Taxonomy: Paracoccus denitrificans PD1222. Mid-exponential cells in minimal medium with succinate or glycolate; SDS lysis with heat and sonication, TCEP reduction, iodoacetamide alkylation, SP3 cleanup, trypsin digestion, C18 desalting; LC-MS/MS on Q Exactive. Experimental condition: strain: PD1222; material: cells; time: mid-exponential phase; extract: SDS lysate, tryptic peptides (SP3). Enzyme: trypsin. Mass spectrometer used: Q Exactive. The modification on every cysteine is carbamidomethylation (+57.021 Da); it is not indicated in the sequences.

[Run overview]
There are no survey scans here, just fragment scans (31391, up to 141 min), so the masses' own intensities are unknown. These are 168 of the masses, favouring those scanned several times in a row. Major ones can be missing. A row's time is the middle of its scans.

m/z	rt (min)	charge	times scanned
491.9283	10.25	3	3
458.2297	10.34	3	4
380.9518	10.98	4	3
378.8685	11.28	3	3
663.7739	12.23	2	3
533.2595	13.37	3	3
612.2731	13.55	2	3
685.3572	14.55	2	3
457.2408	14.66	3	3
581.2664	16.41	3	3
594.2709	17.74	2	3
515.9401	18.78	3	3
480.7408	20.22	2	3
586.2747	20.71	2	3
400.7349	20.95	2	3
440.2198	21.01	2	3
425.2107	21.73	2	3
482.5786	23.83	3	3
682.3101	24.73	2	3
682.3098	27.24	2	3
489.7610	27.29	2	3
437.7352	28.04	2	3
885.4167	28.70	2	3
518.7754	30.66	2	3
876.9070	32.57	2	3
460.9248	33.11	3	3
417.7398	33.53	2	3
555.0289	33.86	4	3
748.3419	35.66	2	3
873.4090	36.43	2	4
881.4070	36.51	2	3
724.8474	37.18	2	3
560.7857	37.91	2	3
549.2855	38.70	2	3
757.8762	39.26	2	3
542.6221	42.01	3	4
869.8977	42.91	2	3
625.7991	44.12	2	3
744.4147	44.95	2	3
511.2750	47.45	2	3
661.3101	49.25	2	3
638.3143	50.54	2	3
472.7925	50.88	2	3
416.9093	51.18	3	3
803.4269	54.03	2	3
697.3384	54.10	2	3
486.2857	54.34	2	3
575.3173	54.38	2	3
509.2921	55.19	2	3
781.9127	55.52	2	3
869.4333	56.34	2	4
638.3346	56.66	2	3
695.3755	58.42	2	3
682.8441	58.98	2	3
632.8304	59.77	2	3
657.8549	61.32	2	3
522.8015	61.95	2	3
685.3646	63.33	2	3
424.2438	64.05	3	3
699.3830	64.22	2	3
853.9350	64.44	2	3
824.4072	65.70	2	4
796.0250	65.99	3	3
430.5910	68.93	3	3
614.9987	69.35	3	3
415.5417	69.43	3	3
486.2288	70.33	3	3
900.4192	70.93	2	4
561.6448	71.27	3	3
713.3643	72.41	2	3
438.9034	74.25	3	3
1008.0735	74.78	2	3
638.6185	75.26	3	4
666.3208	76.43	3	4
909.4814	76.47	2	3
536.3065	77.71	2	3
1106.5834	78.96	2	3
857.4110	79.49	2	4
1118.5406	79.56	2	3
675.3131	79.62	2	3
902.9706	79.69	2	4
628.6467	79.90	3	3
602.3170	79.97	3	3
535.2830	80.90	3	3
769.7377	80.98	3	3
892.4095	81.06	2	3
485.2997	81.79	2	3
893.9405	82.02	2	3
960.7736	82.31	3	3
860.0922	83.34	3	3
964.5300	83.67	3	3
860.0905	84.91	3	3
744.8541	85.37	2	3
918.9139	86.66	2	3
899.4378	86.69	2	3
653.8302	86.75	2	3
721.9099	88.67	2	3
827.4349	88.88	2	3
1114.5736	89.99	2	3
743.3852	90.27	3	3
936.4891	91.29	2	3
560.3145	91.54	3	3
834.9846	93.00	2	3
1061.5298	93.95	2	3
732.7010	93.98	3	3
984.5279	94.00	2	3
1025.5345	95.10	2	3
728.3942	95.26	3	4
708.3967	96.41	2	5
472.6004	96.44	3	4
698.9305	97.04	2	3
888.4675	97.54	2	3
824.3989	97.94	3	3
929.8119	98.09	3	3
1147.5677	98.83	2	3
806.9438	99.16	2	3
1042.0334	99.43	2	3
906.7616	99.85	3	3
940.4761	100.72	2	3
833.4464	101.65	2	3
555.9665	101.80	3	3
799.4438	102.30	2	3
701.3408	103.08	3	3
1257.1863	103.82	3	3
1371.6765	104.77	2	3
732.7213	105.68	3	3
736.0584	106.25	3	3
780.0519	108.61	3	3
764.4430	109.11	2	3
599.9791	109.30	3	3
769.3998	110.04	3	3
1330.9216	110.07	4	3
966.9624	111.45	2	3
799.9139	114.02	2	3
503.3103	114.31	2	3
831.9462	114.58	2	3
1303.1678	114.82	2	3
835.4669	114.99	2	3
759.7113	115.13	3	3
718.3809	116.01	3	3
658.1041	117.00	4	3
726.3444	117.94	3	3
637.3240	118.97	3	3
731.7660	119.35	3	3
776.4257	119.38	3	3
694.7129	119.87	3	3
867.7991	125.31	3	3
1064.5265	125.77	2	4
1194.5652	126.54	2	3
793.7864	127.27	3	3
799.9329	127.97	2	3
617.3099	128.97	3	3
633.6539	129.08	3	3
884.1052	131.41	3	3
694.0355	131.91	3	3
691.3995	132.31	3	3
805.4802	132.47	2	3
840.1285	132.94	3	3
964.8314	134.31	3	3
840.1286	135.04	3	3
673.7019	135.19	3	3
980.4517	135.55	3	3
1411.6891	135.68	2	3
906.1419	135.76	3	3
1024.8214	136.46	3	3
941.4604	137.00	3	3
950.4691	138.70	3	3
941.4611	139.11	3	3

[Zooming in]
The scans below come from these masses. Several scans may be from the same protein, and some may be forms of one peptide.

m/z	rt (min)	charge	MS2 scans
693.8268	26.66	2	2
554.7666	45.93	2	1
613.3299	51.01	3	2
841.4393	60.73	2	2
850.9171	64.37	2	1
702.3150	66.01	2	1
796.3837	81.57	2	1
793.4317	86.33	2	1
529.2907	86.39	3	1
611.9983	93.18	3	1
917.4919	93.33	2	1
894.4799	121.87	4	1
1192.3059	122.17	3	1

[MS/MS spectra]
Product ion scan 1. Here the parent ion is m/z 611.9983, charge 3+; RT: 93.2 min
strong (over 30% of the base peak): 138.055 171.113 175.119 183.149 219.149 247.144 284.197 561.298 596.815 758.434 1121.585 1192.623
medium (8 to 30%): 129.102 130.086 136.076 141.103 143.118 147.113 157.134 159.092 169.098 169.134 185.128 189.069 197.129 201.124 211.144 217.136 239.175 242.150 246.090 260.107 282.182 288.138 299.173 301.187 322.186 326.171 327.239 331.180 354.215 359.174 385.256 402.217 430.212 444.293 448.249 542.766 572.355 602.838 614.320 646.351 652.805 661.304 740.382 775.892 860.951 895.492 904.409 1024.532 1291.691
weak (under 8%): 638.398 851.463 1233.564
Best candidate: IGLAGMVAPEHWQGLVR
Match confidence: 99%
Source protein: Metalloprotease TldD (Pden_4322, A1BA42)
Fragment ions:
- 141.103: internal AP-CO
- 143.118: a2
- 157.134: internal LA-CO
- 159.092: imm. W
- 169.098: internal AP
- 171.113: b2
- 175.119: y1
- 185.128: internal LA
- 189.069: internal GM
- 242.150: internal GLA
- 260.107: internal AGM
- 284.197: b3
- 288.138: internal GMV
- 299.173: internal QGL
- 359.174: internal AGMV
- 444.293: y4
- 448.249: y7^2+
- 561.298: y9^2+
- 572.355: y5
- 596.815: y10^2+
- 646.351: y11^2+
- 740.382: y13^2+
- 758.434: y6
- 775.892: y14^2+
- 860.951: y16^2+
- 895.492: y7
- 1024.532: y8
- 1121.585: y9
- 1192.623: y10
- 1291.691: y11

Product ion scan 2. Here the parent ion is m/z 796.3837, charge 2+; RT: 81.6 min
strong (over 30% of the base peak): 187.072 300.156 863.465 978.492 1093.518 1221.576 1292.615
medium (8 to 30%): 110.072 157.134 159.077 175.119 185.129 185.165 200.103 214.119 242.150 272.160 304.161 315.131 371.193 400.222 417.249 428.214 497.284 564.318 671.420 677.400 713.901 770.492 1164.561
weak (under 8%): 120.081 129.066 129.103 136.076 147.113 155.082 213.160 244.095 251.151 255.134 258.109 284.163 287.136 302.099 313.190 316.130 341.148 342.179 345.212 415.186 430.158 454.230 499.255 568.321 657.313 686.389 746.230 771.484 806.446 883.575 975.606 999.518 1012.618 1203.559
Best candidate: DALAGADDGELFLER
Match confidence: 99%
Source protein: Metalloprotease TldD (Pden_4322, A1BA42)
Fragment ions:
- 120.081: imm. F
- 129.066: internal AG
- 157.134: internal AL-CO
- 159.077: a2
- 175.119: y1
- 185.129: internal AL
- 187.072: b2
- 200.103: internal AGA
- 242.150: internal LAG
- 244.095: internal GAD
- 272.160: a3
- 287.136: y2-NH3
- 300.156: b3
- 302.099: internal ADD
- 304.161: y2
- 313.190: internal ALAG
- 315.131: internal AGAD
- 371.193: b4
- 400.222: y3-NH3
- 415.186: internal DGEL
- 417.249: y3
- 428.214: b5
- 499.255: b6
- 564.318: y4
- 677.400: y5
- 806.446: y6
- 863.465: y7
- 978.492: y8
- 1093.518: y9
- 1164.561: y10
- 1203.559: y11-H2O
- 1221.576: y11
- 1292.615: y12

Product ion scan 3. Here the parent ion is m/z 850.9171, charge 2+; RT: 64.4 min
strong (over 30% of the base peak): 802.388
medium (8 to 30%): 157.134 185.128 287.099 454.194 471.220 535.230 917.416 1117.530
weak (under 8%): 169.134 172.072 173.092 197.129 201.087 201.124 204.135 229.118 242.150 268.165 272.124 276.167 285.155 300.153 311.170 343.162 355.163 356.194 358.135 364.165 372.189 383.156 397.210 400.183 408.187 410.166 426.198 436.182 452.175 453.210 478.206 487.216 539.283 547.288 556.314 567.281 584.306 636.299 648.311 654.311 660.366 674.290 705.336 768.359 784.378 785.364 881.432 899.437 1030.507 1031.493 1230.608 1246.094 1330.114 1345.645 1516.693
Best candidate: AIGNDLSLDPGIGNCGK
Match confidence: 99%
Source protein: Metalloprotease TldD (Pden_4322, A1BA42)
Fragment ions:
- 157.134: a2
- 172.072: internal GN
- 185.128: b2
- 201.124: internal LS
- 204.135: y2
- 229.118: internal DL
- 242.150: b3
- 268.165: internal PGI
- 285.155: internal IGN
- 287.099: internal GND
- 356.194: b4
- 364.165: y3
- 400.183: internal IGND
- 453.210: b5-H2O
- 454.194: b5-NH3
- 471.220: b5
- 478.206: y4
- 535.230: y5
- 567.281: b6-NH3
- 584.306: b6
- 648.311: y6
- 654.311: b7-NH3
- 705.336: y7
- 785.364: y8-NH3
- 802.388: y8
- 881.432: b9-H2O
- 899.437: b9
- 917.416: y9
- 1030.507: y10
- 1117.530: y11
- 1230.608: y12
- 1345.645: y13
- 1516.693: y15
Likely also present: AEAAPVAEPAPEEADHEHPLTEEESVLAAETR (4+, m/z 849.65): b2 201.087, b3 272.124, y2 276.167, b4 343.162, b6 539.283, y6 660.366

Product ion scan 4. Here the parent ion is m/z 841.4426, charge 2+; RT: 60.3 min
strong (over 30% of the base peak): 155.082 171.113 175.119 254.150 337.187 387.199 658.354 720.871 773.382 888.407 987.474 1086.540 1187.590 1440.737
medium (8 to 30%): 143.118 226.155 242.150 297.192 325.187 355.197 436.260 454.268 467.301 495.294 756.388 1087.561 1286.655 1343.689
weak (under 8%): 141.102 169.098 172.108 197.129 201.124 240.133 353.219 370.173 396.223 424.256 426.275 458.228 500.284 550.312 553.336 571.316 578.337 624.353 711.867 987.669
Best candidate: VAAPGVTVVDDGTIPDR
Match confidence: 99%
Source protein: Metalloprotease TldD (Pden_4322, A1BA42)
Fragment ions:
- 141.102: internal AP-CO
- 143.118: a2
- 155.082: internal PG
- 169.098: internal AP
- 171.113: b2
- 175.119: y1
- 201.124: internal VT
- 240.133: internal AAP
- 242.150: b3
- 254.150: internal PGV
- 325.187: internal APGV
- 355.197: internal PGVT
- 370.173: y3-NH3
- 387.199: y3
- 396.223: b5
- 454.268: internal PGVTV
- 467.301: a6
- 495.294: b6
- 500.284: y4
- 553.336: internal PGVTVV
- 658.354: y6
- 711.867: y14-H2O^2+
- 720.871: y14^2+
- 756.388: y15^2+
- 773.382: y7
- 888.407: y8
- 987.474: y9
- 1086.540: y10
- 1187.590: y11
- 1286.655: y12
- 1343.689: y13
- 1440.737: y14

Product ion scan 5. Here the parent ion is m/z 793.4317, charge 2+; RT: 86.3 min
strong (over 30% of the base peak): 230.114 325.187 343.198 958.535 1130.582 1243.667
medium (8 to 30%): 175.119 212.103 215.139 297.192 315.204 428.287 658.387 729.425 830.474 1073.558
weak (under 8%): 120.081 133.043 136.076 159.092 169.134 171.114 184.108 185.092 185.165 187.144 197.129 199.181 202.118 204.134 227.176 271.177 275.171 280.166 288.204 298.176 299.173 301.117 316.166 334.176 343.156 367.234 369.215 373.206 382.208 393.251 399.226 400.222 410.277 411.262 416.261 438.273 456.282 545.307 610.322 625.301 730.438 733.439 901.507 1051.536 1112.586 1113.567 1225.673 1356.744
Best candidate: GATLIGDGATALEQIR
Match confidence: 99%
Source protein: Metalloprotease TldD (Pden_4322, A1BA42)
Fragment ions:
- 171.114: internal IG
- 175.119: y1
- 187.144: internal TL-CO
- 197.129: internal TL-H2O
- 199.181: internal LI-CO
- 202.118: a3
- 212.103: b3-H2O
- 215.139: internal TL
- 227.176: internal LI
- 230.114: b3
- 271.177: y2-NH3
- 288.204: y2
- 301.117: internal GDGA
- 315.204: a4
- 325.187: b4-H2O
- 343.198: b4
- 399.226: internal LIGD
- 416.261: y3
- 428.287: a5
- 438.273: b5-H2O
- 456.282: b5
- 545.307: y4
- 610.322: b7-H2O
- 658.387: y5
- 729.425: y6
- 830.474: y7
- 901.507: y8
- 958.535: y9
- 1073.558: y10
- 1113.567: y11-NH3
- 1130.582: y11
- 1243.667: y12
- 1356.744: y13

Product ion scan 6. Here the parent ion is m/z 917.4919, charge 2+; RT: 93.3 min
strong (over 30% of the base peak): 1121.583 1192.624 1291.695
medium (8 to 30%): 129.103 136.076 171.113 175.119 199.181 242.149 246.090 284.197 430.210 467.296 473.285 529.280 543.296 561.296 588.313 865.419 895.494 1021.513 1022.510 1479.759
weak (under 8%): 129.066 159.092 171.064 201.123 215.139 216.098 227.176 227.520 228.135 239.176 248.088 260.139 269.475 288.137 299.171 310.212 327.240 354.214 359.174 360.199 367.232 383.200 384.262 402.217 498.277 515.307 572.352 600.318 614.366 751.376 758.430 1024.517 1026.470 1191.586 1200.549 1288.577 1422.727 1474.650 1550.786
Same neutral mass as scan 1, in a different charge state and at about the same time. Shared peaks include scan 1's y1, y5, y6, y7, y9, y9^2+, y10 and y11.
Best candidate: IGLAGMVAPEHWQGLVR
Match confidence: 99%
Source protein: Metalloprotease TldD (Pden_4322, A1BA42)
Fragment ions:
- 129.066: internal AG
- 159.092: imm. W
- 171.113: b2
- 175.119: y1
- 242.149: internal GLA
- 284.197: b3
- 288.137: internal GMV
- 299.171: internal QGL
- 359.174: internal AGMV
- 543.296: b6
- 561.296: y9^2+
- 572.352: y5
- 758.430: y6
- 895.494: y7
- 1121.583: y9
- 1192.624: y10
- 1291.695: y11
- 1422.727: y12
- 1479.759: y13
- 1550.786: y14

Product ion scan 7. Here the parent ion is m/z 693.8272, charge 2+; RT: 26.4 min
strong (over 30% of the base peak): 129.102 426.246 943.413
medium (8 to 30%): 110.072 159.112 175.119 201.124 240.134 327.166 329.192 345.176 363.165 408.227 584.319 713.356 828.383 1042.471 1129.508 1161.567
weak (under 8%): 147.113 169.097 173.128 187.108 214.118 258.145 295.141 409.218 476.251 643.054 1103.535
Best candidate: GSISVDDEGTPPGR
Match confidence: 99%
Source protein: Metalloprotease TldD (Pden_4322, A1BA42)
Fragment ions:
- 159.112: internal SV-CO
- 169.097: internal SV-H2O
- 173.128: internal SI-CO
- 175.119: y1
- 187.108: internal SV
- 201.124: internal SI
- 240.134: b3-H2O
- 258.145: b3
- 327.166: b4-H2O
- 329.192: y3
- 345.176: b4
- 409.218: y4-NH3
- 426.246: y4
- 584.319: y6
- 713.356: y7
- 828.383: y8
- 943.413: y9
- 1042.471: y10
- 1129.508: y11

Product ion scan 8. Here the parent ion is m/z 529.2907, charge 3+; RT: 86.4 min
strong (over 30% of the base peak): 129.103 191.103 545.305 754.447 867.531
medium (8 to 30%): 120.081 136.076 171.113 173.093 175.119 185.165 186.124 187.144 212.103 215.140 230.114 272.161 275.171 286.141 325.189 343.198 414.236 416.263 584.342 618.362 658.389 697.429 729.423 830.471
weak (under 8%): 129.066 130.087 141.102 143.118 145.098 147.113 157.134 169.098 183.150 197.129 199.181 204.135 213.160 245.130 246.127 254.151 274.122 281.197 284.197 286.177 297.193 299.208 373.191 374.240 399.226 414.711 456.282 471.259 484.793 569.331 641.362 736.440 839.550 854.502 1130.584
The same neutral mass as scan 5, at another charge and at about the same time. The peaks in common include that scan's b5, y1, y3, y4, y5, y6, y7 and y11.
Best candidate: GATLIGDGATALEQIR
Match confidence: 99%
Source protein: Metalloprotease TldD (Pden_4322, A1BA42)
Fragment ions:
- 129.066: b2
- 175.119: y1
- 212.103: b3-H2O
- 230.114: b3
- 284.197: internal LIG
- 286.141: internal IGD
- 286.177: internal ATL
- 325.189: b4-H2O
- 343.198: b4
- 399.226: internal LIGD
- 416.263: y3
- 456.282: b5
- 471.259: y9-NH3^2+
- 545.305: y4
- 641.362: y5-NH3
- 658.389: y5
- 729.423: y6
- 830.471: y7
- 1130.584: y11
Likely also present: GKLDGLLGLTA (2+, m/z 529.32): b2 186.124, y2 191.103, b3 299.208, b4 414.236, b6 584.342, b7 697.429, b8 754.447, b9 867.531

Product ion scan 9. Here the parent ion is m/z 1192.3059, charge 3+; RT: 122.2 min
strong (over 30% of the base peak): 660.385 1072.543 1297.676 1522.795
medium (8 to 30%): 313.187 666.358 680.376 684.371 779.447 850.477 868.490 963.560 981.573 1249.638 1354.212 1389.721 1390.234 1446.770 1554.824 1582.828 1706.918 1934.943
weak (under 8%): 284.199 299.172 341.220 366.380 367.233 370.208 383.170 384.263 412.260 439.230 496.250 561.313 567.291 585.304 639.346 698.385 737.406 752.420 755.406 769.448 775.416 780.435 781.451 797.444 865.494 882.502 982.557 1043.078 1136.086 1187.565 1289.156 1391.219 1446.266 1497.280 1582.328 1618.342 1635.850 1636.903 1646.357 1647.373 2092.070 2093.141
Best candidate: LAVGAGGGTLALPPEGEIRPLYAAIDPAEDVPFAAR
Match confidence: 90%
Source protein: Metalloprotease TldD (Pden_4322, A1BA42)
Fragment ions:
- 284.199: b3
- 299.172: internal AVGA
- 341.220: b4
- 384.263: a5
- 412.260: b5
- 561.313: y5
- 660.385: y6
- 666.358: b9-H2O
- 684.371: b9
- 775.416: y7
- 779.447: b10-H2O
- 797.444: b10
- 850.477: b11-H2O
- 868.490: b11
- 963.560: b12-H2O
- 981.573: b12
- 1043.078: y19^2+
- 1072.543: y10
- 1136.086: y21^2+
- 1187.565: y11
- 1289.156: y24-NH3^2+
- 1297.676: y24^2+
- 1354.212: y25^2+
- 1389.721: y26^2+
- 1390.234: y26^2+ isotope
- 1446.266: y27^2+
- 1446.770: y27^2+ isotope
- 1582.328: y31^2+
- 1582.828: y31^2+ isotope
- 1646.357: y33^2+

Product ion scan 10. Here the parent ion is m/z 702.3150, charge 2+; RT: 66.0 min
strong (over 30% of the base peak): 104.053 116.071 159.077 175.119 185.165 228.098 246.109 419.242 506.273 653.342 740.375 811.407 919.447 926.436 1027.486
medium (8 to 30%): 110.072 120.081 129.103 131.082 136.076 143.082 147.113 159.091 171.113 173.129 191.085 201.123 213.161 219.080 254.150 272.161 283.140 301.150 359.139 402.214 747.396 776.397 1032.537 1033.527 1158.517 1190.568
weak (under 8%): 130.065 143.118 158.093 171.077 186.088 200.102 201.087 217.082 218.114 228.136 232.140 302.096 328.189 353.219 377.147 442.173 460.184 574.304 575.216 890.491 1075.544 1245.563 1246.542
Best candidate: TGSMTDASFSPFR
Match confidence: 99%
Source protein: Metalloprotease TldD (Pden_4322, A1BA42)
Fragment ions:
- 104.053: imm. M
- 120.081: imm. F
- 131.082: a2
- 158.093: y1-NH3
- 159.077: b2
- 175.119: y1
- 191.085: internal SM-CO
- 217.082: internal TD
- 218.114: a3
- 219.080: internal SM
- 228.098: b3-H2O
- 246.109: b3
- 359.139: b4-H2O
- 377.147: b4
- 402.214: y3-NH3
- 419.242: y3
- 460.184: b5-H2O
- 506.273: y4
- 575.216: b6-H2O
- 653.342: y5
- 740.375: y6
- 811.407: y7
- 926.436: y8
- 1027.486: y9
- 1158.517: y10
- 1245.563: y11
Likely also present: VATVLGDSGISIDR (2+, m/z 701.88): b2 171.113, b3 272.161, y7 747.396, y9 919.447, y10 1032.537

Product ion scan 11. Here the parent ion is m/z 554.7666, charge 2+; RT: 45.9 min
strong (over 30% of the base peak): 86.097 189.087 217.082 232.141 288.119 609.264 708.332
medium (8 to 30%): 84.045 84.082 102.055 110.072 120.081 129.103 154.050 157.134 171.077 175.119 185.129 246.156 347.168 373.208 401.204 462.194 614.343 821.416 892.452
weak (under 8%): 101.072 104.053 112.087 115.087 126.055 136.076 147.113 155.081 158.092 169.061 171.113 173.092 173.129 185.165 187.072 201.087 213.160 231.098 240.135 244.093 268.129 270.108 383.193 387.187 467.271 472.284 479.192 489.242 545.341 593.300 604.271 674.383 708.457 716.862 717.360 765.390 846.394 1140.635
Best candidate: SEALVFDDGR
Match confidence: 99%
Source protein: Metalloprotease TldD (Pden_4322, A1BA42)
Fragment ions:
- 84.045: imm. E-H2O
- 86.097: imm. L/I
- 102.055: imm. E
- 112.087: imm. R-NH3
- 120.081: imm. F
- 157.134: internal AL-CO
- 158.092: y1-NH3
- 173.092: internal EA-CO
- 175.119: y1
- 185.129: internal AL
- 185.165: internal LV-CO
- 189.087: a2
- 201.087: internal EA
- 213.160: internal LV
- 217.082: b2
- 232.141: y2
- 270.108: b3-H2O
- 288.119: b3
- 347.168: y3
- 373.208: a4
- 383.193: b4-H2O
- 401.204: b4
- 462.194: y4
- 609.264: y5
- 708.332: y6
- 821.416: y7
- 892.452: y8

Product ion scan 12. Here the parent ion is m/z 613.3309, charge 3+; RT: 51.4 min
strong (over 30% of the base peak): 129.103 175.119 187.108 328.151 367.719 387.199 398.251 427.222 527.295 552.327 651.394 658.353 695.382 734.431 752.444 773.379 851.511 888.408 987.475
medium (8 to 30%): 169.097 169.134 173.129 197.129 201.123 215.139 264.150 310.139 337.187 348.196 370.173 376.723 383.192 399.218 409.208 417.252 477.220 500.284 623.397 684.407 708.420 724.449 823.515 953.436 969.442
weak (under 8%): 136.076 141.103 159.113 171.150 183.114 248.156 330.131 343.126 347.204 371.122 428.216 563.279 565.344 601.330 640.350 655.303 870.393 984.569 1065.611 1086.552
Against scan 4, this peptide measures about 156.10 Da heavier. Shared peaks include scan 4's y1, y3, y4, y6, y7, y8, y9 and y10. Moved by the same mass: scan 4's b3 to 398.251 (b4 here), b5 to 552.327 (b6 here), b6 to 651.394 (b7 here).
Best candidate: RVAAPGVTVVDDGTIPDR
Match confidence: 99%
Source protein: Metalloprotease TldD (Pden_4322, A1BA42)
Fragment ions:
- 141.103: internal AP-CO
- 169.097: internal AP
- 173.129: internal VT-CO
- 175.119: y1
- 183.114: internal VT-H2O
- 197.129: internal TI-H2O
- 201.123: internal VT
- 215.139: internal TI
- 248.156: b5^2+
- 330.131: internal VDD
- 367.719: b8-H2O^2+
- 370.173: y3-NH3
- 376.723: b8^2+
- 387.199: y3
- 398.251: b4
- 417.252: b9-H2O^2+
- 427.222: internal TIPD
- 500.284: y4
- 552.327: b6
- 601.330: y5
- 623.397: a7
- 651.394: b7
- 658.353: y6
- 724.449: a8
- 734.431: b8-H2O
- 752.444: b8
- 773.379: y7
- 823.515: a9
- 851.511: b9
- 870.393: y8-H2O
- 888.408: y8
- 987.475: y9
- 1065.611: b11
- 1086.552: y10

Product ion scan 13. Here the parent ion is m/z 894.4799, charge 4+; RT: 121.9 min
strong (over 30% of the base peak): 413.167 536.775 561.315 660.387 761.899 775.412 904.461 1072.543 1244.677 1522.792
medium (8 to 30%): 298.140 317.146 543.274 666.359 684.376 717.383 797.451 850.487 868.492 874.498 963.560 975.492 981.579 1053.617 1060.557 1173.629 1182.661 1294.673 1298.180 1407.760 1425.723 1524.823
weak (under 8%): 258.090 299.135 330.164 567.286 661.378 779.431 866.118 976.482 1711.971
The same neutral mass as scan 9, at another charge and at about the same time. The peaks in common include that scan's b9, b10, b11, b12, y5, y6, y7 and y10.
Best candidate: LAVGAGGGTLALPPEGEIRPLYAAIDPAEDVPFAAR
Match confidence: 90%
Source protein: Metalloprotease TldD (Pden_4322, A1BA42)
Fragment ions:
- 298.140: internal PAE
- 413.167: internal PEGE
- 536.775: y10^2+
- 561.315: y5
- 660.387: y6
- 666.359: b9-H2O
- 684.376: b9
- 775.412: y7
- 797.451: b10
- 850.487: b11-H2O
- 868.492: b11
- 904.461: y8
- 963.560: b12-H2O
- 975.492: y9
- 981.579: b12
- 1072.543: y10

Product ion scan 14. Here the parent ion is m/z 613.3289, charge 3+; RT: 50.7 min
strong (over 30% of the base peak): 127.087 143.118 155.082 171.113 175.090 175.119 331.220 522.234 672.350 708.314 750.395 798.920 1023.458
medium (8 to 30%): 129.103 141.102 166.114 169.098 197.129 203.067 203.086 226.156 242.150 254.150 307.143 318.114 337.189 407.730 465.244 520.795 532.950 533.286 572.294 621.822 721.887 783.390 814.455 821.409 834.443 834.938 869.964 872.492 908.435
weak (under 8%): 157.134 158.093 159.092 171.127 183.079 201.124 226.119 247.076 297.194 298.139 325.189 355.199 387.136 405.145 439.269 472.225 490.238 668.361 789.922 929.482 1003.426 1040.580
Compared with scan 4, the neutral mass is about 156.09 Da heavier. Shared peaks include scan 4's b2, b3 and y1. Moved by the same mass, divided by the ion's charge: that scan's y6 to 814.455 (y7 here), y7 to 929.482 (y8 here), y14^2+ to 798.920 (y15^2+ here), y15^2+ to 834.443 (y16^2+ here).
Best candidate: VAAPGVTVVDDGTIPDRR
Match confidence: 99%
Source protein: Metalloprotease TldD (Pden_4322, A1BA42)
Fragment ions:
- 127.087: internal PG-CO
- 141.102: internal AP-CO
- 143.118: a2
- 155.082: internal PG
- 158.093: y1-NH3
- 166.114: y2^2+
- 169.098: internal AP
- 171.113: b2
- 175.119: y1
- 201.124: internal VT
- 226.119: internal APG
- 242.150: b3
- 254.150: internal PGV
- 325.189: internal APGV
- 331.220: y2
- 355.199: internal PGVT
- 407.730: y7^2+
- 465.244: y8^2+
- 532.950: y15^3+
- 533.286: y15^3+ isotope
- 572.294: y10^2+
- 621.822: y11^2+
- 672.350: y12^2+
- 721.887: y13^2+
- 750.395: y14^2+
- 789.922: y15-H2O^2+
- 798.920: y15^2+
- 814.455: y7
- 834.443: y16^2+
- 834.938: y16^2+ isotope
- 869.964: y17^2+
- 929.482: y8

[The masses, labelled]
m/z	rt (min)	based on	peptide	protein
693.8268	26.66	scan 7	GSISVDDEGTPPGR	Metalloprotease TldD (A1BA42)
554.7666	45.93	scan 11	SEALVFDDGR	Metalloprotease TldD (A1BA42)
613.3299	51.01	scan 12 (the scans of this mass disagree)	RVAAPGVTVVDDGTIPDR	Metalloprotease TldD (A1BA42)
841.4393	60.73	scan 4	VAAPGVTVVDDGTIPDR	Metalloprotease TldD (A1BA42)
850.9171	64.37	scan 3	AIGNDLSLDPGIGNCGK	Metalloprotease TldD (A1BA42)
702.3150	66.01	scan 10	TGSMTDASFSPFR	Metalloprotease TldD (A1BA42)
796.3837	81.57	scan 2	DALAGADDGELFLER	Metalloprotease TldD (A1BA42)
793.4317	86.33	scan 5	GATLIGDGATALEQIR	Metalloprotease TldD (A1BA42)
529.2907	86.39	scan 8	GATLIGDGATALEQIR	Metalloprotease TldD (A1BA42)
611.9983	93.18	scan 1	IGLAGMVAPEHWQGLVR	Metalloprotease TldD (A1BA42)
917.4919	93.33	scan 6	IGLAGMVAPEHWQGLVR	Metalloprotease TldD (A1BA42)
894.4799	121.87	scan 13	LAVGAGGGTLALPPEGEIRPLYAAIDPAEDVPFAAR	Metalloprotease TldD (A1BA42)
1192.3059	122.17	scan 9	LAVGAGGGTLALPPEGEIRPLYAAIDPAEDVPFAAR	Metalloprotease TldD (A1BA42)

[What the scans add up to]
- Scans 1, 2, 3, 4, 5, 6, 7, 8, 9, 10, 11, 12, 13 and 14: 11 peptides of Metalloprotease TldD (Pden_4322, A1BA42). These scans cover residues 4-16, 30-44, 47-56, 100-135, 209-225, 285-317 and 421-453 of its 479 residues.